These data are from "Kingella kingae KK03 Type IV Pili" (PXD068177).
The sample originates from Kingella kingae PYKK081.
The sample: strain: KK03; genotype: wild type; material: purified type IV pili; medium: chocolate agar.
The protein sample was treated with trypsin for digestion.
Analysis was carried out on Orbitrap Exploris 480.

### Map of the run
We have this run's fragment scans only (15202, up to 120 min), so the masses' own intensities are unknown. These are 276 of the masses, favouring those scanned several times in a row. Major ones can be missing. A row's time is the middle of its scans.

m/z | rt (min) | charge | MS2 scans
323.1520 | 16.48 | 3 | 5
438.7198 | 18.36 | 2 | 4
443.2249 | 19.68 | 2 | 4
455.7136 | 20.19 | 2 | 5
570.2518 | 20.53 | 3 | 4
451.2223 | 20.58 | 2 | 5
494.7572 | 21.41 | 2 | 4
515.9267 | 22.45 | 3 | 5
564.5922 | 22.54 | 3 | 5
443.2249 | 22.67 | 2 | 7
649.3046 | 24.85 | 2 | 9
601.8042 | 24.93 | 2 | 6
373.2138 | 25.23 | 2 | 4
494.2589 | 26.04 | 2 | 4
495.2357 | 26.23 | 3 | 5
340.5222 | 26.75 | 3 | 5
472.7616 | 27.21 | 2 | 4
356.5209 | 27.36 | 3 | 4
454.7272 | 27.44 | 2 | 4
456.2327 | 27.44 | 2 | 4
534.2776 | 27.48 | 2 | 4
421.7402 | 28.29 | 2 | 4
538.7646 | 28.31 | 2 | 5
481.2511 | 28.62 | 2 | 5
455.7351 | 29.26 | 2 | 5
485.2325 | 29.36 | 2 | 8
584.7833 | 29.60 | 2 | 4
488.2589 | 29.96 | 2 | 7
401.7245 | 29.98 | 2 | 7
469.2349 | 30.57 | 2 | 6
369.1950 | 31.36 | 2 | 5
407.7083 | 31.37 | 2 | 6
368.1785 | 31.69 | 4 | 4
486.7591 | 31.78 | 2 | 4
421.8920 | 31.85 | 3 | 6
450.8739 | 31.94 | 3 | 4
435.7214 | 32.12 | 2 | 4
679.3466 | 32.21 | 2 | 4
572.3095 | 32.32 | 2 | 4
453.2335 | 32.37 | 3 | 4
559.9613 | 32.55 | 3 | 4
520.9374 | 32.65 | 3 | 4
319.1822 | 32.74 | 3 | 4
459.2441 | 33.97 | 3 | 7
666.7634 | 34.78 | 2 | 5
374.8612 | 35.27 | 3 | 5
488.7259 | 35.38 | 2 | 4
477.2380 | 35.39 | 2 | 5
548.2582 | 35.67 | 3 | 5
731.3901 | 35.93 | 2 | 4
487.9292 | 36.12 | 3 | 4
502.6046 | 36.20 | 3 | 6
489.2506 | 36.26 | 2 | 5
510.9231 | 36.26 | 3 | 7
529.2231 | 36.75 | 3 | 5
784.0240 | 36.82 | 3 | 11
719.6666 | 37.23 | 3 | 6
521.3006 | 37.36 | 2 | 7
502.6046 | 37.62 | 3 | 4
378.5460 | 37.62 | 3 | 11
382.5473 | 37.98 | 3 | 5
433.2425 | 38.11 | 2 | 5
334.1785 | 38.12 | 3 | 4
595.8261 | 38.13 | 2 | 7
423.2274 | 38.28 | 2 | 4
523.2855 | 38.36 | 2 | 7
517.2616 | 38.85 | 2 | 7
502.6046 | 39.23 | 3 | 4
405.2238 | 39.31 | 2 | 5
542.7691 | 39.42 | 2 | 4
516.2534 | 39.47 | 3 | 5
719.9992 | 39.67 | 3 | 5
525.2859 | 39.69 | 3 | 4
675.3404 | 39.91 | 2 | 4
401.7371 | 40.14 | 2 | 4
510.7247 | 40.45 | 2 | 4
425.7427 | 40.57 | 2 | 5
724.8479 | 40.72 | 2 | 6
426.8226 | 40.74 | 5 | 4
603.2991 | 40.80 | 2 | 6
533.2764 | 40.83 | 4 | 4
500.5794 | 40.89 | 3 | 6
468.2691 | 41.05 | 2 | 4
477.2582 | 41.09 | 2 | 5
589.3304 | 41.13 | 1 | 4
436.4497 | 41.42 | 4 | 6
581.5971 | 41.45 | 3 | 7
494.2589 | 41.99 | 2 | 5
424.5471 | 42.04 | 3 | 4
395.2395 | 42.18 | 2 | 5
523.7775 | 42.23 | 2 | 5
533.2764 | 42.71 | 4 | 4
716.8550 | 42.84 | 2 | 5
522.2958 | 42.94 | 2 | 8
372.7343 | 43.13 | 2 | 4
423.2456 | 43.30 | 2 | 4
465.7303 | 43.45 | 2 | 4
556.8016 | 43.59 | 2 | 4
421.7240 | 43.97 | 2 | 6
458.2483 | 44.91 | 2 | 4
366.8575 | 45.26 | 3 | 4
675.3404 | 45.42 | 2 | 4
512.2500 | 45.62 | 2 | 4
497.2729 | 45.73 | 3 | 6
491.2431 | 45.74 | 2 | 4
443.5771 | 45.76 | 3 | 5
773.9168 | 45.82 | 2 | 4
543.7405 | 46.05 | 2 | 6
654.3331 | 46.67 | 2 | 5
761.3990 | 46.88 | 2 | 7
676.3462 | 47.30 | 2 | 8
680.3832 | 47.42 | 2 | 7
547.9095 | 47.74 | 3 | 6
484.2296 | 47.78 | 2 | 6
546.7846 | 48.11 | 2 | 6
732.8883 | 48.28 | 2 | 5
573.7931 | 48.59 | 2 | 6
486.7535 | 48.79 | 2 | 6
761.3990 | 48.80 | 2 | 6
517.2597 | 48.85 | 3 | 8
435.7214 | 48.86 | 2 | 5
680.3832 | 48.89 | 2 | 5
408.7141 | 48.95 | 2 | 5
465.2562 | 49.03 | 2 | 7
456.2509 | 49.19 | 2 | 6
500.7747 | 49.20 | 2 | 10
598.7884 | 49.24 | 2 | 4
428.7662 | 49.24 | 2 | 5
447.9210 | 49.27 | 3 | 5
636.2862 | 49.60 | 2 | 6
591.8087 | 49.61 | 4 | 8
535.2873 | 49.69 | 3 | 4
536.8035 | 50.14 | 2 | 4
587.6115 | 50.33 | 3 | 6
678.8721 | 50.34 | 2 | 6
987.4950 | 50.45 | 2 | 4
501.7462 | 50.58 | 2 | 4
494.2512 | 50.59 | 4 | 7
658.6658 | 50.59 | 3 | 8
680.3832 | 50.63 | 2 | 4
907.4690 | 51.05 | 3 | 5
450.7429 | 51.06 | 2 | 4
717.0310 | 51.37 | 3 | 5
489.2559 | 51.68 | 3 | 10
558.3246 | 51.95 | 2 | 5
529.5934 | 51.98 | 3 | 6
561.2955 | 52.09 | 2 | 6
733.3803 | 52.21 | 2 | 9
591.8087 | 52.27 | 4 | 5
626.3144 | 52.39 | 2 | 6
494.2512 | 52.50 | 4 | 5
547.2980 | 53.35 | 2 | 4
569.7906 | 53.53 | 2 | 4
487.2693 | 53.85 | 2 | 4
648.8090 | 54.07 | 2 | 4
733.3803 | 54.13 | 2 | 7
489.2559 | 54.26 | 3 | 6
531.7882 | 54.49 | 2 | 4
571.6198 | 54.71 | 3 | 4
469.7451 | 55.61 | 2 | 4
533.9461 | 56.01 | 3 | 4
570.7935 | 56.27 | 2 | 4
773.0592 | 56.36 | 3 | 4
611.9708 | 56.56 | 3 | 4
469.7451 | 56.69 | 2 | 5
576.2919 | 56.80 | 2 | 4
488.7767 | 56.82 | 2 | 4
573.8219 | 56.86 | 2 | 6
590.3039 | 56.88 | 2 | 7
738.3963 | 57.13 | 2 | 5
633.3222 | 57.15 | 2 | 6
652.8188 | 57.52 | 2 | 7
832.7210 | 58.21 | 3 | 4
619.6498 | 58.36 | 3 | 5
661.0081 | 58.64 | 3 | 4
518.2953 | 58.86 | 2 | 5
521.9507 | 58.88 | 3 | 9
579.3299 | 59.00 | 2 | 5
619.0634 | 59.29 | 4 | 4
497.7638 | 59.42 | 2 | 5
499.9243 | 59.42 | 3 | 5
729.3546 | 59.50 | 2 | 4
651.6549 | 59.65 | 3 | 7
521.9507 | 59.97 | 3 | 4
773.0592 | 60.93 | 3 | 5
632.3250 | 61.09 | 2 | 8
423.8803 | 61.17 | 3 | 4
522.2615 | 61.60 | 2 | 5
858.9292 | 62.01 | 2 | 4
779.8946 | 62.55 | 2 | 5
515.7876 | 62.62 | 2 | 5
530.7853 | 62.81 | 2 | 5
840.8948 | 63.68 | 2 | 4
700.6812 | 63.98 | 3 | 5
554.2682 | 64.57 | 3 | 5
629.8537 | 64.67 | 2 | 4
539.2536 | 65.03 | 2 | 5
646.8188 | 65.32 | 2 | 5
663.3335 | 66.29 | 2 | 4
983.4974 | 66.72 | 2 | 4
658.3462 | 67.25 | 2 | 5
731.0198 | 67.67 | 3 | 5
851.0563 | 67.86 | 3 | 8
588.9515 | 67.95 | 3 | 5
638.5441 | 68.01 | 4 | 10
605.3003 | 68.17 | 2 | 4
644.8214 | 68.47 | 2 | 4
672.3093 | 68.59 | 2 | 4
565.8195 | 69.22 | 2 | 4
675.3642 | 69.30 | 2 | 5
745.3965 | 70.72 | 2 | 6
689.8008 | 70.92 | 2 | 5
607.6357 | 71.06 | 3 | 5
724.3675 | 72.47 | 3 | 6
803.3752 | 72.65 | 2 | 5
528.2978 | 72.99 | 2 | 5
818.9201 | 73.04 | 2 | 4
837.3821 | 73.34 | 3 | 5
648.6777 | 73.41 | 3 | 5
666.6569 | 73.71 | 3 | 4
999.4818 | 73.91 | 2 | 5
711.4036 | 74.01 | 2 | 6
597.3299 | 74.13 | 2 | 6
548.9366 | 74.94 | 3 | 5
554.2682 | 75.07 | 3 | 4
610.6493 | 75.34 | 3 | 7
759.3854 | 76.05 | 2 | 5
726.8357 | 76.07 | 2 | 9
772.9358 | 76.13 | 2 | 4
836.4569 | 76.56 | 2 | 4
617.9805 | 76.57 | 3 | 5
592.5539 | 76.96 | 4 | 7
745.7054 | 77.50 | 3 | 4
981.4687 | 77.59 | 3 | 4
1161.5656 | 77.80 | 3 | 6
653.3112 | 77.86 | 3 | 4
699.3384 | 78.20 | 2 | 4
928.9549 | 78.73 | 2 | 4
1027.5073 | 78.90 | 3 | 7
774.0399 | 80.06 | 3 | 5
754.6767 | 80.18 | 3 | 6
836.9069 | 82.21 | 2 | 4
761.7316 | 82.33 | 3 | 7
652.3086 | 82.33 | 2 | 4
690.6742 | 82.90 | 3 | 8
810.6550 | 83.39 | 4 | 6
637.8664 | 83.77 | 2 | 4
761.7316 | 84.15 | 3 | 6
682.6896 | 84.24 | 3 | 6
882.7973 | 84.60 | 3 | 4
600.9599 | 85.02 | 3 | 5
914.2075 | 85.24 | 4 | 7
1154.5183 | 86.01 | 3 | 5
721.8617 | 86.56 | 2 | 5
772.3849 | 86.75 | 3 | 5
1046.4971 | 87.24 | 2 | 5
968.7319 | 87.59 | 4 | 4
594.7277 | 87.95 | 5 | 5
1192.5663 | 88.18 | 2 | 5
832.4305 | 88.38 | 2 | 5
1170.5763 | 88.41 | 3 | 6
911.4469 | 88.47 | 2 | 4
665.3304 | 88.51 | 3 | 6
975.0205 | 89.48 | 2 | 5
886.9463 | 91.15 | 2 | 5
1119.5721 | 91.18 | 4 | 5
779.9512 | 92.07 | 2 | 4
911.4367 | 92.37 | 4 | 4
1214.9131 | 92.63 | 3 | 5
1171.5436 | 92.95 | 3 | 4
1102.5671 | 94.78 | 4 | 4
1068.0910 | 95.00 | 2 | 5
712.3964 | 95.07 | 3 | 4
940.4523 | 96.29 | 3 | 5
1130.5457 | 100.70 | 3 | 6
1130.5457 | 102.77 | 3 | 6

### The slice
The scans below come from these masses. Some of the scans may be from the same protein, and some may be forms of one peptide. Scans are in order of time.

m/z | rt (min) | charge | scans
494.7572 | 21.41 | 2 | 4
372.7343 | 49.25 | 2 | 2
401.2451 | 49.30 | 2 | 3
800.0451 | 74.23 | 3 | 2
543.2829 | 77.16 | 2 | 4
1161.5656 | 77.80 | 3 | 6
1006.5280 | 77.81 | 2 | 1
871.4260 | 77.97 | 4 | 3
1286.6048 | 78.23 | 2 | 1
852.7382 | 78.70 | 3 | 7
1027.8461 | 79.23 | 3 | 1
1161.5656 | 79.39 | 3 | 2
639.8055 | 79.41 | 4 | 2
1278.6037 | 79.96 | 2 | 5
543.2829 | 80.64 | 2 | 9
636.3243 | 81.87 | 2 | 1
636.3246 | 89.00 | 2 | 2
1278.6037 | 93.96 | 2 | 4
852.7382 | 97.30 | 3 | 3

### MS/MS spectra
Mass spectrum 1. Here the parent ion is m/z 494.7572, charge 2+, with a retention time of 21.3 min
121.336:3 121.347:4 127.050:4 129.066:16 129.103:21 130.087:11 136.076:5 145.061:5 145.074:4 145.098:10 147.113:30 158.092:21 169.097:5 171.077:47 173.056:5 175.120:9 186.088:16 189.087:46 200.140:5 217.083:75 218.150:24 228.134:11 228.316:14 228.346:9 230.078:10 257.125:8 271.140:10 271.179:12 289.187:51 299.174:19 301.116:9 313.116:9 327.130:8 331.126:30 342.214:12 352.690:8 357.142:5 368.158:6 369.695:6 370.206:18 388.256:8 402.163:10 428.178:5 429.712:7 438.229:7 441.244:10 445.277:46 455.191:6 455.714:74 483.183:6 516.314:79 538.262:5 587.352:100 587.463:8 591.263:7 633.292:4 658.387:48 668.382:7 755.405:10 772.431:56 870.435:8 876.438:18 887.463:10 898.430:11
Fragment annotation: 147.11 [y1 +K], 218.15 [y2 +A], 289.19 [y3 +A], 388.26 [y4 +V], 445.28 [y5 +G], 516.31 [y6 +A], 587.35 [y7 +A], 658.39 [y8 +A], 772.43 [y9 +N], 887.46 [y10 +D], 217.08 [b2 +TD], 331.13 [b3 +N], 402.16 [b4 +A], 129.10 [y1-H2O], 130.09 [y1-NH3], 200.14 [y2-H2O], 271.18 [y3-H2O], 755.41 [y9-NH3], 870.44 [y10-NH3], 313.12 [b3-H2O], 455.19 [b5-H2O], 189.09 [a2], 129.07 [int. AG], 158.09 [int. NA-CO], 186.09 [int. NA], 228.13 [int. AGV], 230.08 [int. DN], 257.13 [int. NAA], 271.14 [int. AAAG], 299.17 [int. AAGV], 301.12 [int. DNA]
Ranked matches:
1. TDNAAAGVAAK, 0.99
Source protein: PilA1 (pilA1, B6SE73)

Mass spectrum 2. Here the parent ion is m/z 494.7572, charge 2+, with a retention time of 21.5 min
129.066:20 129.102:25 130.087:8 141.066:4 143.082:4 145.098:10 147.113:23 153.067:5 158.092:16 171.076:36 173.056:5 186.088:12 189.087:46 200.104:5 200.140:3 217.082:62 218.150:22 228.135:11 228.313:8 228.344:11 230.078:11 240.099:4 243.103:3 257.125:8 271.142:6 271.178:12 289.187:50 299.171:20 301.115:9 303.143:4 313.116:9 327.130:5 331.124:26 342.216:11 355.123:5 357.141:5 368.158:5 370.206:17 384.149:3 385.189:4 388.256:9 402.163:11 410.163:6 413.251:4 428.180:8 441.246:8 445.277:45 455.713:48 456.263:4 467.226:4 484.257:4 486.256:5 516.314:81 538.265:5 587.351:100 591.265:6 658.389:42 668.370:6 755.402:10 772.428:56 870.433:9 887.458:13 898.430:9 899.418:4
Same precursor as scan 1 and at about the same time. Recurring here: scan 1's y3, y4, y5, y6, y7, y8, y9 and y10.
Fragment annotation: 147.11 [y1 +K], 218.15 [y2 +A], 289.19 [y3 +A], 388.26 [y4 +V], 445.28 [y5 +G], 516.31 [y6 +A], 587.35 [y7 +A], 658.39 [y8 +A], 772.43 [y9 +N], 887.46 [y10 +D], 217.08 [b2 +TD], 331.12 [b3 +N], 402.16 [b4 +A], 129.10 [y1-H2O], 130.09 [y1-NH3], 200.14 [y2-H2O], 271.18 [y3-H2O], 755.40 [y9-NH3], 870.43 [y10-NH3], 313.12 [b3-H2O], 384.15 [b4-H2O], 189.09 [a2], 129.07 [int. AG], 143.08 [int. AA], 158.09 [int. NA-CO], 186.09 [int. NA], 200.10 [int. AAG], 228.14 [int. AGV], 230.08 [int. DN], 257.13 [int. NAA], 271.14 [int. AAAG], 299.17 [int. AAGV], 301.12 [int. DNA]
Ranked matches:
1. TDNAAAGVAAK, 0.99
Source protein: PilA1 (pilA1, B6SE73)

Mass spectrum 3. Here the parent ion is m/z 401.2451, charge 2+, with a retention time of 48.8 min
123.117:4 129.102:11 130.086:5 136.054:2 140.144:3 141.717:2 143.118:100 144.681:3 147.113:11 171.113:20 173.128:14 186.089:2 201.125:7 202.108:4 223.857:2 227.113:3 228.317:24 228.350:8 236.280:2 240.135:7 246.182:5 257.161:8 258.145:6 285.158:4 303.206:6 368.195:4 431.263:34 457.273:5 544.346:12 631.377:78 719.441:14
Fragment annotation: 147.11 [y1 +K], 246.18 [y2 +V], 303.21 [y3 +G], 431.26 [y5 +AG], 544.35 [y6 +L], 631.38 [y7 +S], 171.11 [b2 +GL], 258.15 [b3 +S], 129.10 [y1-H2O], 130.09 [y1-NH3], 240.14 [b3-H2O], 143.12 [a2], 173.13 [int. LS-CO], 186.09 [int. AGG], 201.13 [int. LS], 285.16 [int. AGGV]
Ranked matches:
1. GLSLAGGVK, 0.99
Source protein: PilA1 (pilA1, B6SE73)

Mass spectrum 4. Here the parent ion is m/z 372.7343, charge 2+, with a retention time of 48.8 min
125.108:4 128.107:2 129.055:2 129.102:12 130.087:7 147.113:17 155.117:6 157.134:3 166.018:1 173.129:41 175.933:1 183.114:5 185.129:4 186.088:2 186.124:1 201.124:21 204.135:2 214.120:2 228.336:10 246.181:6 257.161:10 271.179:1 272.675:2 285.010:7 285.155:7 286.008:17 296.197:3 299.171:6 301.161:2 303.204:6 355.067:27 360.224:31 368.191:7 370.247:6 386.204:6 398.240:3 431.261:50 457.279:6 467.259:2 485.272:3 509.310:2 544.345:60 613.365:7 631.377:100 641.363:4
Relative to scan 3, this peptide measures about 57.02 Da lighter. Shared peaks include scan 3's y1, y2, y3, y5, y6 and y7. Shifted by that mass: scan 3's b3 to 201.12 (b2 here).
Fragment annotation: 147.11 [y1 +K], 246.18 [y2 +V], 303.20 [y3 +G], 360.22 [y4 +G], 431.26 [y5 +A], 544.35 [y6 +L], 272.68 [y6++], 631.38 [y7 +S], 201.12 [b2 +LS], 129.10 [y1-H2O], 130.09 [y1-NH3], 613.37 [y7-H2O], 183.11 [b2-H2O], 296.20 [b3-H2O], 173.13 [a2], 157.13 [int. LA-CO], 185.13 [int. LA], 186.09 [int. AGG], 214.12 [int. GGV], 285.16 [int. AGGV], 299.17 [int. LAGG]
Ranked matches:
1. LSLAGGVK, 0.99
Source protein: PilA1 (pilA1, B6SE73)

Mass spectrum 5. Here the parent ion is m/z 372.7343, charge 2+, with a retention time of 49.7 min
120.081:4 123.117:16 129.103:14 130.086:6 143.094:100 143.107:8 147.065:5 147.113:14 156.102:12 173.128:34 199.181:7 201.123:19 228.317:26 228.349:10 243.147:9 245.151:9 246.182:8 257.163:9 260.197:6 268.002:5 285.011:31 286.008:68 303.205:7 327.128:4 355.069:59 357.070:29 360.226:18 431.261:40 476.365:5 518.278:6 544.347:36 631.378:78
The same precursor as scan 4. Shared peaks include that scan's b2, y1, y2, y3, y4, y5, y6 and y7.
Fragment annotation: 147.11 [y1 +K], 246.18 [y2 +V], 303.21 [y3 +G], 360.23 [y4 +G], 431.26 [y5 +A], 544.35 [y6 +L], 631.38 [y7 +S], 201.12 [b2 +LS], 129.10 [y1-H2O], 130.09 [y1-NH3], 173.13 [a2]
Ranked matches:
1. LSLAGGVK, 0.99
Source protein: PilA1 (pilA1, B6SE73)

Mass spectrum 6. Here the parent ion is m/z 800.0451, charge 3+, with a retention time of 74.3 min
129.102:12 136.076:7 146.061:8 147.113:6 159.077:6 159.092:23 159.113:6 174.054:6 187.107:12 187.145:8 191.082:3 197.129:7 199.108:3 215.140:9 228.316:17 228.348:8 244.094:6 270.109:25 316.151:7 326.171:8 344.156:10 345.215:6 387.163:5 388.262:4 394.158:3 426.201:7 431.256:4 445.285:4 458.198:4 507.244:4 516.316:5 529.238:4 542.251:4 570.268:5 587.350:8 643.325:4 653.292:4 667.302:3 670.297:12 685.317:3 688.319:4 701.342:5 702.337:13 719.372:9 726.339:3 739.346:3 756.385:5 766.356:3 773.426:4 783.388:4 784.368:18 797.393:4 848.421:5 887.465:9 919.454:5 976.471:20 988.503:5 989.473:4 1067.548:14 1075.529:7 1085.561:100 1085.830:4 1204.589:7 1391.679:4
Compared with scan 1, the neutral mass is about 1409.61 Da heavier. Shared peaks include scan 1's y1, y4, y5, y6, y7 and y10.
Fragment annotation: 147.11 [y1 +K], 388.26 [y4 +VAA], 445.29 [y5 +G], 516.32 [y6 +A], 587.35 [y7 +A], 887.47 [y10 +DNA], 988.50 [y11 +T], 1085.56 [y12 +P], 215.14 [b2 +LT], 507.24 [b4 +EY], 670.30 [b5 +Y], 129.10 [y1-H2O], 1067.55 [y12-H2O], 197.13 [b2-H2O], 326.17 [b3-H2O], 187.15 [a2], 159.08 [int. AS], 199.11 [int. PT], 387.16 [int. ASNN], 136.08 [Imm-Y], 159.09 [Imm-W]
Ranked matches:
1. LTEYYASNNAWPTDNAAAGVAAK, 0.99
Source protein: PilA1 (pilA1, B6SE73)

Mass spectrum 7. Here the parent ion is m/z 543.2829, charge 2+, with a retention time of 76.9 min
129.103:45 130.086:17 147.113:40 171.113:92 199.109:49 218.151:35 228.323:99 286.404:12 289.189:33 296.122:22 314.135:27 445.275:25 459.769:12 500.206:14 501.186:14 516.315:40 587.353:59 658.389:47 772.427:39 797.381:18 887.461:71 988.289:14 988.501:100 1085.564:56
Against scan 1, the neutral mass is about 97.05 Da heavier. Shared peaks include that scan's y2, y3, y5, y6, y7, y8, y9 and y10. Shifted by that mass: that scan's b2 to 314.14 (b3 here).
Fragment annotation: 147.11 [y1 +K], 218.15 [y2 +A], 289.19 [y3 +A], 445.28 [y5 +GV], 516.32 [y6 +A], 587.35 [y7 +A], 658.39 [y8 +A], 772.43 [y9 +N], 887.46 [y10 +D], 988.50 [y11 +T], 199.11 [b2 +PT], 314.14 [b3 +D], 797.38 [b9], 129.10 [y1-H2O], 130.09 [y1-NH3], 296.12 [b3-H2O], 171.11 [a2], 1085.56 [precursor]
Ranked matches:
1. PTDNAAAGVAAK, 0.99
Source protein: PilA1 (pilA1, B6SE73)

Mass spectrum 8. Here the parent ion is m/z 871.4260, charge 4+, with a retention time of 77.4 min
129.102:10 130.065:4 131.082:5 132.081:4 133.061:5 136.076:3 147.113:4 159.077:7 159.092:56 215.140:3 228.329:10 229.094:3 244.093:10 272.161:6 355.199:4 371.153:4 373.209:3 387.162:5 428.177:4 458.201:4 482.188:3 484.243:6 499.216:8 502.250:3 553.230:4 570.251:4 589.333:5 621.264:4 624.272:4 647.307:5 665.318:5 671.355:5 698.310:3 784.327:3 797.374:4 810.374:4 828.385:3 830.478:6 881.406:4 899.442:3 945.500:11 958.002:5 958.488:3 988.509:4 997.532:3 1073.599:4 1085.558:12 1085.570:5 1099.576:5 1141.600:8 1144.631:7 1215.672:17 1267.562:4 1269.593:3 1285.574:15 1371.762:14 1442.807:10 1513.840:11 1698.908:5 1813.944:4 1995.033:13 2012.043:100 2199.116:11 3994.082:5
Fragment annotation: 147.11 [y1 +K], 589.33 [y6], 830.48 [y8 +QI], 945.50 [y9 +D], 1073.60 [y10 +K], 1144.63 [y11 +A], 1215.67 [y12 +A], 1371.76 [y14 +GV], 1442.81 [y15 +A], 1513.84 [y16 +A], 1698.91 [y18 +NA], 1813.94 [y19 +D], 958.00 [y20++ +T], 2012.04 [y21 +P], 671.36 [y21+++], 1099.58 [y22++ +W], 159.08 [b2 +SA], 272.16 [b3 +L], 373.21 [b4 +T], 502.25 [b5 +E], 665.32 [b6 +Y], 828.39 [b7 +Y], 1285.57 [b12], 1269.59 [b25++], 129.10 [y1-H2O], 1995.03 [y21-NH3], 997.53 [y21-H2O++], 355.20 [b4-H2O], 484.24 [b5-H2O], 647.31 [b6-H2O], 810.37 [b7-H2O], 881.41 [b8-H2O], 1267.56 [b12-H2O], 131.08 [a2], 215.14 [int. LT], 229.09 [int. NN], 244.09 [int. DQ], 387.16 [int. ASNN], 428.18 [int. PTDN], 499.22 [int. PTDNA], 570.25 [int. PTDNAA], 136.08 [Imm-Y], 159.09 [Imm-W]
Ranked matches:
1. SALTEYYASNNAWPTDNAAAGVAAKDQITGNAVK, 0.99
Source protein: PilA1 (pilA1, B6SE73)

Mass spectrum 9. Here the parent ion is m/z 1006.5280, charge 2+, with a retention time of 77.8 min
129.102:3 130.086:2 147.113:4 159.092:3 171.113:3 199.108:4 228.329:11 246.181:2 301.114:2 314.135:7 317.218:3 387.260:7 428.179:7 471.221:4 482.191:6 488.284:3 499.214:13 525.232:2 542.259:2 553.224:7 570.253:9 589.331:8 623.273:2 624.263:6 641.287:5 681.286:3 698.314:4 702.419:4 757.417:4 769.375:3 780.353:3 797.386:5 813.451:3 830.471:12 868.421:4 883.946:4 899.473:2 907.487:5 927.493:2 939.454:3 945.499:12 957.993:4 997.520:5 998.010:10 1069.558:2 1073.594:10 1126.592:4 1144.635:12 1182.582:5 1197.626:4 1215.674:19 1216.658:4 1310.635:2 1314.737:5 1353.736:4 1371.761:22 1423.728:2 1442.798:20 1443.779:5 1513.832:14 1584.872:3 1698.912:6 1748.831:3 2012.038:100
Compared with scan 7, the neutral mass is about 926.49 Da heavier. Shared peaks include scan 7's b2, b3, b9 and y1. Shifted by that mass: scan 7's y2 to 1144.64 (y11 here), y3 to 1215.67 (y12 here), y5 to 1371.76 (y14 here), y6 to 1442.80 (y15 here), y7 to 1513.83 (y16 here).
Fragment annotation: 147.11 [y1 +K], 246.18 [y2 +V], 317.22 [y3 +A], 488.28 [y5 +GN], 589.33 [y6 +T], 702.42 [y7 +I], 830.47 [y8 +Q], 945.50 [y9 +D], 1073.59 [y10 +K], 1144.64 [y11 +A], 1215.67 [y12 +A], 1314.74 [y13 +V], 1371.76 [y14 +G], 1442.80 [y15 +A], 1513.83 [y16 +A], 757.42 [y16++], 1584.87 [y17 +A], 1698.91 [y18 +N], 957.99 [y20++ +TD], 199.11 [b2 +PT], 314.14 [b3 +D], 428.18 [b4 +N], 499.21 [b5 +A], 570.25 [b6 +A], 641.29 [b7 +A], 698.31 [b8 +G], 797.39 [b9 +V], 868.42 [b10 +A], 939.45 [b11 +A], 1182.58 [b13 +KD], 1310.64 [b14 +Q], 1423.73 [b15 +I], 883.95 [b19++], 129.10 [y1-H2O], 130.09 [y1-NH3], 813.45 [y8-NH3], 927.49 [y9-H2O], 1353.74 [y14-H2O], 482.19 [b5-NH3], 553.22 [b6-NH3], 623.27 [b7-H2O], 624.26 [b7-NH3], 681.29 [b8-NH3], 780.35 [b9-NH3], 171.11 [a2], 471.22 [a5], 542.26 [a6], 997.52 [precursor-H2O++], 998.01 [precursor-NH3++], 2012.04 [precursor], 301.11 [int. DNA]
Ranked matches:
1. PTDNAAAGVAAKDQITGNAVK, 0.99
Source protein: PilA1 (pilA1, B6SE73)

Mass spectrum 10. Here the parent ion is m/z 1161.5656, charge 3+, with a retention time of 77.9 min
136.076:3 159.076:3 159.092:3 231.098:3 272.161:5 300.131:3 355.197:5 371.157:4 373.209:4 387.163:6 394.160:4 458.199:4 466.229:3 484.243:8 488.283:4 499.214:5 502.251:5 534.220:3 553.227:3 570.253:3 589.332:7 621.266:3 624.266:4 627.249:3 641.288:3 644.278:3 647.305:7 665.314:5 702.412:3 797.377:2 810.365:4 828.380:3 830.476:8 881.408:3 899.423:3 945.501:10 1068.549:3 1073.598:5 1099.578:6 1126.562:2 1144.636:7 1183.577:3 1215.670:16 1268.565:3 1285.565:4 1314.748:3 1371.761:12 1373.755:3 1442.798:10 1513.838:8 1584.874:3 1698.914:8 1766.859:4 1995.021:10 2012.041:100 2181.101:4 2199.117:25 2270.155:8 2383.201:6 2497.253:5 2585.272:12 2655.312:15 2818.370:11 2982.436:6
Same neutral mass as scan 8, in a different charge state and at about the same time. The peaks in common include that scan's y10, y11, y12, y14, y15, y16, y18 and y21.
Fragment annotation: 488.28 [y5], 589.33 [y6 +T], 702.41 [y7 +I], 830.48 [y8 +Q], 945.50 [y9 +D], 1073.60 [y10 +K], 1144.64 [y11 +A], 1215.67 [y12 +A], 1314.75 [y13 +V], 1371.76 [y14 +G], 1442.80 [y15 +A], 1513.84 [y16 +A], 1584.87 [y17 +A], 1698.91 [y18 +N], 2012.04 [y21 +PTD], 2383.20 [y24 +NAW], 2497.25 [y25 +N], 2655.31 [y27 +AS], 2818.37 [y28 +Y], 159.08 [b2 +SA], 272.16 [b3 +L], 373.21 [b4 +T], 502.25 [b5 +E], 665.31 [b6 +Y], 828.38 [b7 +Y], 899.42 [b8 +A], 1285.57 [b12], 1995.02 [y21-NH3], 2181.10 [y22-NH3], 1126.56 [y23-NH3++], 355.20 [b4-H2O], 484.24 [b5-H2O], 647.31 [b6-H2O], 810.37 [b7-H2O], 881.41 [b8-H2O], 231.10 [int. TE], 300.13 [int. NNA], 387.16 [int. ASNN], 394.16 [int. TEY], 499.21 [int. PTDNA], 570.25 [int. PTDNAA], 136.08 [Imm-Y], 159.09 [Imm-W]
Ranked matches:
1. SALTEYYASNNAWPTDNAAAGVAAKDQITGNAVK, 0.99
Source protein: PilA1 (pilA1, B6SE73)

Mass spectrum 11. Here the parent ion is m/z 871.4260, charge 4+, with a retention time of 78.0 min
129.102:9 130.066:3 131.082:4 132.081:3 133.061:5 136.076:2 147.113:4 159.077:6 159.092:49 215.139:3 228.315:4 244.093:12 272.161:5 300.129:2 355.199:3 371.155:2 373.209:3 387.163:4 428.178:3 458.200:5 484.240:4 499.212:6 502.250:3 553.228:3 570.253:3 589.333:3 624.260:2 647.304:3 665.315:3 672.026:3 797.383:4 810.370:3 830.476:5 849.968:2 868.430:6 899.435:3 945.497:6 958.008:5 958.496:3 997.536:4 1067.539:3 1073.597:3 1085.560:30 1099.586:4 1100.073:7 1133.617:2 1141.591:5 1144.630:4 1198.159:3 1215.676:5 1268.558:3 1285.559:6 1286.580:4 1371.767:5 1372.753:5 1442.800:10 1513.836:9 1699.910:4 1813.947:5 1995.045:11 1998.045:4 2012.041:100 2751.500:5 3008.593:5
The same precursor as scan 8. The peaks in common include that scan's y11, y12, y14, y15, y16, y19, y20++ and y21.
Fragment annotation: 147.11 [y1 +K], 589.33 [y6], 830.48 [y8 +QI], 945.50 [y9 +D], 1073.60 [y10 +K], 1144.63 [y11 +A], 1215.68 [y12 +A], 1371.77 [y14 +GV], 1442.80 [y15 +A], 1513.84 [y16 +A], 849.97 [y18++ +NA], 1813.95 [y19 +D], 958.01 [y20++ +T], 2012.04 [y21 +P], 159.08 [b2 +SA], 272.16 [b3 +L], 373.21 [b4 +T], 502.25 [b5 +E], 665.32 [b6 +Y], 1285.56 [b12], 129.10 [y1-H2O], 355.20 [b4-H2O], 484.24 [b5-H2O], 647.30 [b6-H2O], 810.37 [b7-H2O], 1268.56 [b12-NH3], 131.08 [a2], 215.14 [int. LT], 244.09 [int. DQ], 300.13 [int. NNA], 387.16 [int. ASNN], 428.18 [int. PTDN], 499.21 [int. PTDNA], 570.25 [int. PTDNAA], 136.08 [Imm-Y], 159.09 [Imm-W]
Ranked matches:
1. SALTEYYASNNAWPTDNAAAGVAAKDQITGNAVK, 0.99
Source protein: PilA1 (pilA1, B6SE73)

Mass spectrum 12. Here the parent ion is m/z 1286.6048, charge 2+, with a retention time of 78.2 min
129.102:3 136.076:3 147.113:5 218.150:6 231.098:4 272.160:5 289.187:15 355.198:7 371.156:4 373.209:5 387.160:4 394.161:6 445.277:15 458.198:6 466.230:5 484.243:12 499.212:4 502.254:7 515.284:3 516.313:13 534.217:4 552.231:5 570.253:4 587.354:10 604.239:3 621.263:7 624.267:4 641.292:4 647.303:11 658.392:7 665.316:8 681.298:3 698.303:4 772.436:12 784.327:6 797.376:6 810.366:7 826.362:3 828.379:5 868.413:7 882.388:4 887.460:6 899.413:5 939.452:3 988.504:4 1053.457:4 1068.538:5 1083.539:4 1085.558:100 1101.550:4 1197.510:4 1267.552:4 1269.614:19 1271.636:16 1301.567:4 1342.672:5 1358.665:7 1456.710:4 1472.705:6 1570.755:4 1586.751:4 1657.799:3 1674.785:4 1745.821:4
Fragment annotation: none
Ranked matches: no reliable match

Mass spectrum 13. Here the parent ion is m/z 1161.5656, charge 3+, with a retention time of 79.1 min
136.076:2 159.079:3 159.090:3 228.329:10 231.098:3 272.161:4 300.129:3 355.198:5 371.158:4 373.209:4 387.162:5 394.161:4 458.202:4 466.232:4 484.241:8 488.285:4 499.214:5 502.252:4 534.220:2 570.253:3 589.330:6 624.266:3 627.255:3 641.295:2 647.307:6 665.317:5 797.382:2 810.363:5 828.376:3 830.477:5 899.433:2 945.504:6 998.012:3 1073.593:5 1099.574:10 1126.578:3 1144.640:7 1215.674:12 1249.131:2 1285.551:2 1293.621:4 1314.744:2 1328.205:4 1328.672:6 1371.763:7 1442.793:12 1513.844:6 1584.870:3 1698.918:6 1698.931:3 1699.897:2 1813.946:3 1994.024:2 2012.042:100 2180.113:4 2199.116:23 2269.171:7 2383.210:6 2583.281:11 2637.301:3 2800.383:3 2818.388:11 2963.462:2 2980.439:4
Same precursor as scan 10. Recurring here: that scan's y14, y15, y16, y17, y18, y21, y24 and y28.
Fragment annotation: 488.29 [y5], 589.33 [y6 +T], 830.48 [y8 +QI], 945.50 [y9 +D], 1073.59 [y10 +K], 1144.64 [y11 +A], 1215.67 [y12 +A], 1314.74 [y13 +V], 1371.76 [y14 +G], 1442.79 [y15 +A], 1513.84 [y16 +A], 1584.87 [y17 +A], 1698.92 [y18 +N], 1813.95 [y19 +D], 2012.04 [y21 +PT], 1099.57 [y22++ +W], 2269.17 [y23 +A], 2383.21 [y24 +N], 1249.13 [y25++ +N], 2818.39 [y28 +YAS], 159.08 [b2 +SA], 272.16 [b3 +L], 373.21 [b4 +T], 502.25 [b5 +E], 665.32 [b6 +Y], 828.38 [b7 +Y], 1994.02 [y21-H2O], 998.01 [y21-NH3++], 2180.11 [y22-H2O], 1126.58 [y23-NH3++], 2637.30 [y27-H2O], 2800.38 [y28-H2O], 2963.46 [y29-H2O], 355.20 [b4-H2O], 484.24 [b5-H2O], 647.31 [b6-H2O], 810.36 [b7-H2O], 231.10 [int. TE], 300.13 [int. NNA], 387.16 [int. ASNN], 394.16 [int. TEY], 499.21 [int. PTDNA], 570.25 [int. PTDNAA], 136.08 [Imm-Y], 159.09 [Imm-W]
Ranked matches:
1. SALTEYYASNNAWPTDNAAAGVAAKDQITGNAVK, 0.99
Source protein: PilA1 (pilA1, B6SE73)

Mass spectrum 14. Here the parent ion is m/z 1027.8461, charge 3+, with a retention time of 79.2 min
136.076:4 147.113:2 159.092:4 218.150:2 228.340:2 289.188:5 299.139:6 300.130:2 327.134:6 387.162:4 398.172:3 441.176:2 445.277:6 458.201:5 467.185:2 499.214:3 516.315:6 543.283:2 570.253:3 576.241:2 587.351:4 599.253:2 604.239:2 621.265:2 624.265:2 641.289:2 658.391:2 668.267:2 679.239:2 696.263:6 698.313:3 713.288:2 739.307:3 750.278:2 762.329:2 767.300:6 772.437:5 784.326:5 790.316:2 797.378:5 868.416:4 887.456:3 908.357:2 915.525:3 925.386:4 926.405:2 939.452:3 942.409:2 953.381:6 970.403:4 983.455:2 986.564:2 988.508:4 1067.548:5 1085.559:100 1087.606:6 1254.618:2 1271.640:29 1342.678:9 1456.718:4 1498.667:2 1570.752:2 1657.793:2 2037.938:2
Compared with scan 6, this peptide measures about 683.40 Da heavier. The peaks in common include that scan's y1, y5, y6, y7, y10, y11 and y12.
Fragment annotation: 147.11 [y1 +K], 218.15 [y2 +A], 289.19 [y3 +A], 445.28 [y5 +GV], 516.32 [y6 +A], 587.35 [y7 +A], 658.39 [y8 +A], 772.44 [y9 +N], 887.46 [y10 +D], 988.51 [y11 +T], 1085.56 [y12 +P], 543.28 [y12++], 1271.64 [y13 +W], 1342.68 [y14 +A], 1456.72 [y15 +N], 1570.75 [y16 +N], 1657.79 [y17 +S], 1067.55 [y12-H2O], 1254.62 [y13-NH3], 2037.94 [y20-NH3], 299.14 [int. YY-CO], 300.13 [int. NNA], 327.13 [int. YY], 387.16 [int. ASNN], 398.17 [int. YYA], 499.21 [int. PTDNA], 570.25 [int. PTDNAA], 136.08 [Imm-Y], 159.09 [Imm-W]
Ranked matches:
1. LAGGVKSALTEYYASNNAWPTDNAAAGVAAK, 0.99
Source protein: PilA1 (pilA1, B6SE73)

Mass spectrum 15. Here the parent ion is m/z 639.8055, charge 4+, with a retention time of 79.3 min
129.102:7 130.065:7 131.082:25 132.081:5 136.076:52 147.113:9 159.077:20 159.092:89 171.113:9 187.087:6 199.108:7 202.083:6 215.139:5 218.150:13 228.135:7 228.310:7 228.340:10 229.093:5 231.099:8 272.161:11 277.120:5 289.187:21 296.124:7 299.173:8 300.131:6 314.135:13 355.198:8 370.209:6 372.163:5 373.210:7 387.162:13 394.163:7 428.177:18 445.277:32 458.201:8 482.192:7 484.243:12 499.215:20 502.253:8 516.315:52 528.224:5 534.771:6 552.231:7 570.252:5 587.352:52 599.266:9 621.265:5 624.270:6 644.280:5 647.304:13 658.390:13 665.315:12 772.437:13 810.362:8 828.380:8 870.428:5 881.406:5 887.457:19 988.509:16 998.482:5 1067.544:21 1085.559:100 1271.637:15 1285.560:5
Against scan 6, this peptide measures about 158.08 Da heavier. Shared peaks include that scan's y1, y5, y6, y7, y10, y11 and y12. Moved by the same mass: that scan's b2 to 373.21 (b4 here), b4 to 665.32 (b6 here), b5 to 828.38 (b7 here).
Fragment annotation: 147.11 [y1 +K], 218.15 [y2 +A], 289.19 [y3 +A], 445.28 [y5 +GV], 516.32 [y6 +A], 587.35 [y7 +A], 658.39 [y8 +A], 772.44 [y9 +N], 887.46 [y10 +D], 988.51 [y11 +T], 1085.56 [y12 +P], 1271.64 [y13 +W], 159.08 [b2 +SA], 272.16 [b3 +L], 373.21 [b4 +T], 502.25 [b5 +E], 665.32 [b6 +Y], 828.38 [b7 +Y], 1285.56 [b12], 129.10 [y1-H2O], 870.43 [y10-NH3], 1067.54 [y12-H2O], 534.77 [y12-NH3++], 355.20 [b4-H2O], 484.24 [b5-H2O], 647.30 [b6-H2O], 810.36 [b7-H2O], 881.41 [b8-H2O], 131.08 [a2], 171.11 [int. VA], 199.11 [int. PT], 202.08 [int. SN], 215.14 [int. LT], 228.14 [int. AGV], 229.09 [int. NN], 231.10 [int. TE], 296.12 [int. PTD-H2O], 299.17 [int. AAGV], 300.13 [int. NNA], 314.14 [int. PTD], 387.16 [int. ASNN], 394.16 [int. TEY], 428.18 [int. PTDN], 499.22 [int. PTDNA], 570.25 [int. PTDNAA], 136.08 [Imm-Y], 159.09 [Imm-W]
Ranked matches:
1. SALTEYYASNNAWPTDNAAAGVAAK, 0.99
Source protein: PilA1 (pilA1, B6SE73)

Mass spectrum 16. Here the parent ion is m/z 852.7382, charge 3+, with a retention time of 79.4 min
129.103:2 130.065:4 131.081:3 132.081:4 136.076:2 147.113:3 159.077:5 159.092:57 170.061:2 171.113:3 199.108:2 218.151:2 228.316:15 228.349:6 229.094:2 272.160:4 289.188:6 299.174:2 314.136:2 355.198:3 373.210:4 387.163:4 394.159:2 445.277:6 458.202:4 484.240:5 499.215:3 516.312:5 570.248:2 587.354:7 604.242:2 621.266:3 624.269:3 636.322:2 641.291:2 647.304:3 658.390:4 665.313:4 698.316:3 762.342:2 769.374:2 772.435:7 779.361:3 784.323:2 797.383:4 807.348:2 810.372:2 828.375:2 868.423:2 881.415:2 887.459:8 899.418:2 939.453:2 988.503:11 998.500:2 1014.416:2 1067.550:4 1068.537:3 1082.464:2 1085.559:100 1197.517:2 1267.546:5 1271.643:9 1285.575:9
Same neutral mass as scan 15, in a different charge state and at about the same time. The peaks in common include scan 15's y6, y7, y8, y9, y10, y11, y12 and y13.
Fragment annotation: 147.11 [y1 +K], 218.15 [y2 +A], 289.19 [y3 +A], 445.28 [y5 +GV], 516.31 [y6 +A], 587.35 [y7 +A], 658.39 [y8 +A], 772.44 [y9 +N], 887.46 [y10 +D], 988.50 [y11 +T], 1085.56 [y12 +P], 1271.64 [y13 +W], 636.32 [y13++], 159.08 [b2 +SA], 272.16 [b3 +L], 373.21 [b4 +T], 665.31 [b6 +EY], 828.38 [b7 +Y], 899.42 [b8 +A], 1285.58 [b12], 129.10 [y1-H2O], 1067.55 [y12-H2O], 1068.54 [y12-NH3], 355.20 [b4-H2O], 484.24 [b5-H2O], 647.30 [b6-H2O], 810.37 [b7-H2O], 881.42 [b8-H2O], 1082.46 [b10-H2O], 1197.52 [b11-NH3], 1267.55 [b12-H2O], 131.08 [a2], 171.11 [int. VA], 199.11 [int. PT], 229.09 [int. NN], 299.17 [int. AAGV], 314.14 [int. PTD], 387.16 [int. ASNN], 394.16 [int. TEY], 499.22 [int. PTDNA], 136.08 [Imm-Y], 159.09 [Imm-W]
Ranked matches:
1. SALTEYYASNNAWPTDNAAAGVAAK, 0.99
Source protein: PilA1 (pilA1, B6SE73)

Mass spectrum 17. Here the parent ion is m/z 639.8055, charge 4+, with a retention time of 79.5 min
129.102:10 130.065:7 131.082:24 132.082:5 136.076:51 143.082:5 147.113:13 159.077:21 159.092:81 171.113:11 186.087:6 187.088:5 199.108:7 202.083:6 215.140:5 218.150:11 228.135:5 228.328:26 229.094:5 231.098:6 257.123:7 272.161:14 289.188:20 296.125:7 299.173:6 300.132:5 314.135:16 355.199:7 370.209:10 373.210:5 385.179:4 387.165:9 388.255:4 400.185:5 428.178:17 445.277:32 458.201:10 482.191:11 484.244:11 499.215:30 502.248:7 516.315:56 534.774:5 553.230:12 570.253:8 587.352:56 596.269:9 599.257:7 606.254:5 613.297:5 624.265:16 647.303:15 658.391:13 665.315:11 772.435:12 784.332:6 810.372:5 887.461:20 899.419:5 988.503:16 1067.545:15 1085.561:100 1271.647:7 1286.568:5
The same precursor as scan 15 and at about the same time. Recurring here: scan 15's y6, y7, y8, y9, y10, y11, y12 and y13.
Fragment annotation: 147.11 [y1 +K], 218.15 [y2 +A], 289.19 [y3 +A], 388.26 [y4 +V], 445.28 [y5 +G], 516.32 [y6 +A], 587.35 [y7 +A], 658.39 [y8 +A], 772.44 [y9 +N], 887.46 [y10 +D], 988.50 [y11 +T], 1085.56 [y12 +P], 1271.65 [y13 +W], 159.08 [b2 +SA], 272.16 [b3 +L], 373.21 [b4 +T], 502.25 [b5 +E], 665.32 [b6 +Y], 899.42 [b8 +YA], 129.10 [y1-H2O], 1067.55 [y12-H2O], 534.77 [y12-NH3++], 355.20 [b4-H2O], 484.24 [b5-H2O], 647.30 [b6-H2O], 810.37 [b7-H2O], 131.08 [a2], 143.08 [int. AA], 171.11 [int. VA], 186.09 [int. NA], 199.11 [int. PT], 202.08 [int. SN], 215.14 [int. LT], 228.14 [int. AGV], 229.09 [int. NN], 231.10 [int. TE], 257.12 [int. NAA], 296.13 [int. PTD-H2O], 299.17 [int. AAGV], 300.13 [int. NNA], 314.14 [int. PTD], 387.17 [int. ASNN], 428.18 [int. PTDN], 499.22 [int. PTDNA], 570.25 [int. PTDNAA], 136.08 [Imm-Y], 159.09 [Imm-W]
Ranked matches:
1. SALTEYYASNNAWPTDNAAAGVAAK, 0.99
Source protein: PilA1 (pilA1, B6SE73)

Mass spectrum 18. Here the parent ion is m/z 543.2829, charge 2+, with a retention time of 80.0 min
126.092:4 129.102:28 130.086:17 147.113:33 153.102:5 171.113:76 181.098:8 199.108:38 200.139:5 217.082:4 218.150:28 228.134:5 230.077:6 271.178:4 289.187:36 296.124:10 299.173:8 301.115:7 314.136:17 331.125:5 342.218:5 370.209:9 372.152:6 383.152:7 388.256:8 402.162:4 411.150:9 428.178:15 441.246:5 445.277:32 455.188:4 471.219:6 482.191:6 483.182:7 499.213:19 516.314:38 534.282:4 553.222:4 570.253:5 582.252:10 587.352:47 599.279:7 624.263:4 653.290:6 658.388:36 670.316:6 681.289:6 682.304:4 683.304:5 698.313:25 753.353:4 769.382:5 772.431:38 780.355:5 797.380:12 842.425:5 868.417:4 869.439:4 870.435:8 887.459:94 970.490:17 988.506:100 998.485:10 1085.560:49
The same precursor as scan 7, but 3 min later. Shared peaks include that scan's y3, y5, y6, y7, y8, y9, y10 and y11.
Fragment annotation: 147.11 [y1 +K], 218.15 [y2 +A], 289.19 [y3 +A], 388.26 [y4 +V], 445.28 [y5 +G], 516.31 [y6 +A], 587.35 [y7 +A], 658.39 [y8 +A], 772.43 [y9 +N], 887.46 [y10 +D], 988.51 [y11 +T], 199.11 [b2 +PT], 314.14 [b3 +D], 428.18 [b4 +N], 499.21 [b5 +A], 570.25 [b6 +A], 698.31 [b8 +AG], 797.38 [b9 +V], 868.42 [b10 +A], 129.10 [y1-H2O], 130.09 [y1-NH3], 200.14 [y2-H2O], 271.18 [y3-H2O], 870.44 [y10-NH3], 970.49 [y11-H2O], 181.10 [b2-H2O], 296.12 [b3-H2O], 411.15 [b4-NH3], 482.19 [b5-NH3], 553.22 [b6-NH3], 624.26 [b7-NH3], 681.29 [b8-NH3], 780.36 [b9-NH3], 171.11 [a2], 471.22 [a5], 670.32 [a8], 769.38 [a9], 534.28 [precursor-H2O++], 1085.56 [precursor], 217.08 [int. TD], 228.13 [int. AGV], 230.08 [int. DN], 299.17 [int. AAGV], 301.12 [int. DNA], 331.13 [int. TDN], 372.15 [int. DNAA], 402.16 [int. TDNA]
Ranked matches:
1. PTDNAAAGVAAK, 0.99
Source protein: PilA1 (pilA1, B6SE73)

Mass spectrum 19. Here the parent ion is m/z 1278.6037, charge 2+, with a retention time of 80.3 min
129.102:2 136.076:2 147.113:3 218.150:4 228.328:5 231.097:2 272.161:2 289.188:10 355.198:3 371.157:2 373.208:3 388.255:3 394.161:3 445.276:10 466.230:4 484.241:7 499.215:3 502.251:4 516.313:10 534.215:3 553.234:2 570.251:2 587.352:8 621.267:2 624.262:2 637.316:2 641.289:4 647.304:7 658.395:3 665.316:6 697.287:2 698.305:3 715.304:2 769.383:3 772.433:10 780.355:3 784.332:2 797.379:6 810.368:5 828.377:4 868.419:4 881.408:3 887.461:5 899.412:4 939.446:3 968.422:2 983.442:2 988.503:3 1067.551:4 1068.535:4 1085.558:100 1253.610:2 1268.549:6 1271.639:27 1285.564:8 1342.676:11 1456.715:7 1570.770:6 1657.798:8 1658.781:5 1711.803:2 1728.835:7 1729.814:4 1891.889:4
Same neutral mass as scan 15, in a different charge state. Recurring here: scan 15's y6, y7, y8, y9, y10, y11, y12 and y13.
Fragment annotation: 147.11 [y1 +K], 218.15 [y2 +A], 289.19 [y3 +A], 388.26 [y4 +V], 445.28 [y5 +G], 516.31 [y6 +A], 587.35 [y7 +A], 658.40 [y8 +A], 772.43 [y9 +N], 887.46 [y10 +D], 988.50 [y11 +T], 1085.56 [y12 +P], 1271.64 [y13 +W], 1342.68 [y14 +A], 1456.72 [y15 +N], 1570.77 [y16 +N], 1657.80 [y17 +S], 1728.84 [y18 +A], 1891.89 [y19 +Y], 272.16 [b3 +SAL], 373.21 [b4 +T], 502.25 [b5 +E], 665.32 [b6 +Y], 828.38 [b7 +Y], 899.41 [b8 +A], 1285.56 [b12], 129.10 [y1-H2O], 1067.55 [y12-H2O], 1068.54 [y12-NH3], 1711.80 [y18-NH3], 355.20 [b4-H2O], 484.24 [b5-H2O], 647.30 [b6-H2O], 810.37 [b7-H2O], 881.41 [b8-H2O], 1268.55 [b12-NH3], 637.32 [a6], 231.10 [int. TE], 394.16 [int. TEY], 499.22 [int. PTDNA], 570.25 [int. PTDNAA], 136.08 [Imm-Y]
Ranked matches:
1. SALTEYYASNNAWPTDNAAAGVAAK, 0.99
Source protein: PilA1 (pilA1, B6SE73)

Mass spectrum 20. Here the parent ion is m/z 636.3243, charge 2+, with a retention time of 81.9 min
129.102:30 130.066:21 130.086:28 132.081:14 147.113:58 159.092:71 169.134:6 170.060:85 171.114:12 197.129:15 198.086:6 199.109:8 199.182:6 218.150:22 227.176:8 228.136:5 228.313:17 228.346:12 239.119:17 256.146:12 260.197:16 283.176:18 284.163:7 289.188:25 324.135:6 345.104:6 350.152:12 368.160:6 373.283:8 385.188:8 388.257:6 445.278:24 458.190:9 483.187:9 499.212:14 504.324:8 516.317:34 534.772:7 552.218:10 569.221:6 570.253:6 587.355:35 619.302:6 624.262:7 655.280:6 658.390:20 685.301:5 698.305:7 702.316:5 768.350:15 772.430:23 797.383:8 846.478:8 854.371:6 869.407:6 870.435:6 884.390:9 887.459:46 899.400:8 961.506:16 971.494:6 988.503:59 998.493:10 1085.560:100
Relative to scan 7, this peptide measures about 186.08 Da heavier. Recurring here: that scan's y3, y5, y6, y7, y8, y9, y10 and y11. Shifted by that mass: that scan's b2 to 385.19 (b3 here).
Fragment annotation: 147.11 [y1 +K], 218.15 [y2 +A], 289.19 [y3 +A], 388.26 [y4 +V], 445.28 [y5 +G], 516.32 [y6 +A], 587.36 [y7 +A], 658.39 [y8 +A], 772.43 [y9 +N], 887.46 [y10 +D], 988.50 [y11 +T], 1085.56 [y12 +P], 385.19 [b3 +WPT], 685.30 [b6 +DNA], 884.39 [b9 +AAG], 129.10 [y1-H2O], 130.09 [y1-NH3], 870.44 [y10-NH3], 534.77 [y12-NH3++], 256.15 [a2], 171.11 [int. VA], 199.11 [int. PT], 228.14 [int. AGV], 570.25 [int. PTDNAA], 159.09 [Imm-W]
Ranked matches:
1. WPTDNAAAGVAAK, 0.99
Source protein: PilA1 (pilA1, B6SE73)

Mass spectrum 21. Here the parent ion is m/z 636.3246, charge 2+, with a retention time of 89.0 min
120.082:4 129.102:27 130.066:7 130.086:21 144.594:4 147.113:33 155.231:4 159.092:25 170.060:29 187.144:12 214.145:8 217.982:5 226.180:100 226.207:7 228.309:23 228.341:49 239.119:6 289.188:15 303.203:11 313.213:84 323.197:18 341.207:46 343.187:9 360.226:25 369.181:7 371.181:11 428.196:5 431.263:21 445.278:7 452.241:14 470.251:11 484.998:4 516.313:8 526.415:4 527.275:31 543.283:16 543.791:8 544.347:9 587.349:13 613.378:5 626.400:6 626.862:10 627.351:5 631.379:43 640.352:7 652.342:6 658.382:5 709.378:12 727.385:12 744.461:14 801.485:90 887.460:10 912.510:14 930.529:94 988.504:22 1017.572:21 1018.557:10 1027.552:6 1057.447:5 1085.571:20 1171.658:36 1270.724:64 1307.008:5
Same precursor as scan 20, but 7 min later. Shared peaks include scan 20's y3, y5, y6, y7, y8, y10, y11 and y12.
Fragment annotation: 147.11 [y1 +K], 289.19 [y3 +AA], 445.28 [y5 +GV], 516.31 [y6 +A], 587.35 [y7 +A], 658.38 [y8 +A], 887.46 [y10 +DN], 988.50 [y11 +T], 1085.57 [y12 +P], 543.28 [y12++], 129.10 [y1-H2O], 130.09 [y1-NH3], 159.09 [Imm-W]
Ranked matches:
1. WPTDNAAAGVAAK, 0.99
Source protein: PilA1 (pilA1, B6SE73)

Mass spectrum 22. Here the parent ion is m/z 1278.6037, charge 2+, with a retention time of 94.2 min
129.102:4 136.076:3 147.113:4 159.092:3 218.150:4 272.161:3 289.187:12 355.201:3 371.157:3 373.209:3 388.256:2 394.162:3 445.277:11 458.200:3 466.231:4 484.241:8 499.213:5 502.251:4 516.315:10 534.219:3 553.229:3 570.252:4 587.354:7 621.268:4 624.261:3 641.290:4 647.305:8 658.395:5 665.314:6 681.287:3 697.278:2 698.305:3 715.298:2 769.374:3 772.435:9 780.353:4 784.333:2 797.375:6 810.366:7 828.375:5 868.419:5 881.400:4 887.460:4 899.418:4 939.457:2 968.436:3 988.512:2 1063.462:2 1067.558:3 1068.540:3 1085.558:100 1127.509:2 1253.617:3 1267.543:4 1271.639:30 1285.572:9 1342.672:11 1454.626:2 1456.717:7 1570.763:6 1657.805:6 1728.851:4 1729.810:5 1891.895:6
The same precursor as scan 19, but 14 min later. The peaks in common include scan 19's y11, y12, y13, y14, y15, y16, y17 and y19.
Fragment annotation: 147.11 [y1 +K], 218.15 [y2 +A], 289.19 [y3 +A], 388.26 [y4 +V], 445.28 [y5 +G], 516.32 [y6 +A], 587.35 [y7 +A], 658.40 [y8 +A], 772.44 [y9 +N], 887.46 [y10 +D], 988.51 [y11 +T], 1085.56 [y12 +P], 1271.64 [y13 +W], 1342.67 [y14 +A], 1456.72 [y15 +N], 1570.76 [y16 +N], 1657.81 [y17 +S], 1891.90 [y19 +YA], 272.16 [b3 +SAL], 373.21 [b4 +T], 502.25 [b5 +E], 665.31 [b6 +Y], 828.38 [b7 +Y], 899.42 [b8 +A], 1285.57 [b12], 129.10 [y1-H2O], 1067.56 [y12-H2O], 1068.54 [y12-NH3], 1253.62 [y13-H2O], 355.20 [b4-H2O], 484.24 [b5-H2O], 647.31 [b6-H2O], 810.37 [b7-H2O], 881.40 [b8-H2O], 968.44 [b9-H2O], 1454.63 [b13-NH3], 394.16 [int. TEY], 499.21 [int. PTDNA], 570.25 [int. PTDNAA], 136.08 [Imm-Y], 159.09 [Imm-W]
Ranked matches:
1. SALTEYYASNNAWPTDNAAAGVAAK, 0.99
Source protein: PilA1 (pilA1, B6SE73)

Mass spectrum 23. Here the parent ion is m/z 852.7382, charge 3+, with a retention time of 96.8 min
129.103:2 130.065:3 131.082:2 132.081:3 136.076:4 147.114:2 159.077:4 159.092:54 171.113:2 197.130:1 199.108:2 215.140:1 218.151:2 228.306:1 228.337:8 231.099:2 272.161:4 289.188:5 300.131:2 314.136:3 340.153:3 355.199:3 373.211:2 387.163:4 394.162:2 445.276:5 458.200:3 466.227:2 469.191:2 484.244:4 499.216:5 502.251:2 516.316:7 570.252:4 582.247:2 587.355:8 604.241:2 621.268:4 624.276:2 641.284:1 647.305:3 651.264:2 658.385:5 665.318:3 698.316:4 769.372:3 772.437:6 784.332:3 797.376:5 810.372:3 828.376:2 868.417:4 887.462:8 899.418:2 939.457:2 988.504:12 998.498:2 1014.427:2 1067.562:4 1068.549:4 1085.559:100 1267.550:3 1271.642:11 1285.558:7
Same precursor as scan 16, but 17 min later. The peaks in common include that scan's y6, y7, y8, y9, y10, y11, y12 and y13.
Fragment annotation: 147.11 [y1 +K], 218.15 [y2 +A], 289.19 [y3 +A], 445.28 [y5 +GV], 516.32 [y6 +A], 587.36 [y7 +A], 658.39 [y8 +A], 772.44 [y9 +N], 887.46 [y10 +D], 988.50 [y11 +T], 1085.56 [y12 +P], 1271.64 [y13 +W], 159.08 [b2 +SA], 272.16 [b3 +L], 373.21 [b4 +T], 502.25 [b5 +E], 665.32 [b6 +Y], 828.38 [b7 +Y], 899.42 [b8 +A], 1285.56 [b12], 129.10 [y1-H2O], 1067.56 [y12-H2O], 1068.55 [y12-NH3], 355.20 [b4-H2O], 484.24 [b5-H2O], 647.31 [b6-H2O], 810.37 [b7-H2O], 1267.55 [b12-H2O], 131.08 [a2], 171.11 [int. VA], 197.13 [int. LT-H2O], 199.11 [int. PT], 215.14 [int. LT], 231.10 [int. TE], 300.13 [int. NNA], 314.14 [int. PTD], 387.16 [int. ASNN], 394.16 [int. TEY], 499.22 [int. PTDNA], 570.25 [int. PTDNAA], 136.08 [Imm-Y], 159.09 [Imm-W]
Ranked matches:
1. SALTEYYASNNAWPTDNAAAGVAAK, 0.99
Source protein: PilA1 (pilA1, B6SE73)

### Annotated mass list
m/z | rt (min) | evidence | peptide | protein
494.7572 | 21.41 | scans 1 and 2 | TDNAAAGVAAK | pilA1
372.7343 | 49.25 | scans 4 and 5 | LSLAGGVK | pilA1
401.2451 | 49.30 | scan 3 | GLSLAGGVK | pilA1
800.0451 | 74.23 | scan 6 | LTEYYASNNAWPTDNAAAGVAAK | pilA1
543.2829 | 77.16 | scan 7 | PTDNAAAGVAAK | pilA1
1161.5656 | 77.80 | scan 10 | SALTEYYASNNAWPTDNAAAGVAAKDQITGNAVK | pilA1
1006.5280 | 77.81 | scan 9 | PTDNAAAGVAAKDQITGNAVK | pilA1
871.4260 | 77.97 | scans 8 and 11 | SALTEYYASNNAWPTDNAAAGVAAKDQITGNAVK | pilA1
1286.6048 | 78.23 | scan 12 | no label | -
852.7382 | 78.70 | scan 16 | SALTEYYASNNAWPTDNAAAGVAAK | pilA1
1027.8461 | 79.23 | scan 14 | LAGGVKSALTEYYASNNAWPTDNAAAGVAAK | pilA1
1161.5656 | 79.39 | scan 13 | SALTEYYASNNAWPTDNAAAGVAAKDQITGNAVK | pilA1
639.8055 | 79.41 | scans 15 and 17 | SALTEYYASNNAWPTDNAAAGVAAK | pilA1
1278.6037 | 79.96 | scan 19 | SALTEYYASNNAWPTDNAAAGVAAK | pilA1
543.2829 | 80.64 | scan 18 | PTDNAAAGVAAK | pilA1
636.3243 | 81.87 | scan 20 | WPTDNAAAGVAAK | pilA1
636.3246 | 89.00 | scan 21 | WPTDNAAAGVAAK | pilA1
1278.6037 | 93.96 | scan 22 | SALTEYYASNNAWPTDNAAAGVAAK | pilA1
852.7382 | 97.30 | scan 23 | SALTEYYASNNAWPTDNAAAGVAAK | pilA1

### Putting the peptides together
- Scans 1, 2, 3, 4, 5, 6, 7, 8, 9, 10, 11, 13, 14, 15, 16, 17, 18, 19, 20, 21, 22 and 23: 10 peptides of PilA1 (pilA1, B6SE73). These scans cover residues 43-85 of its 156 residues.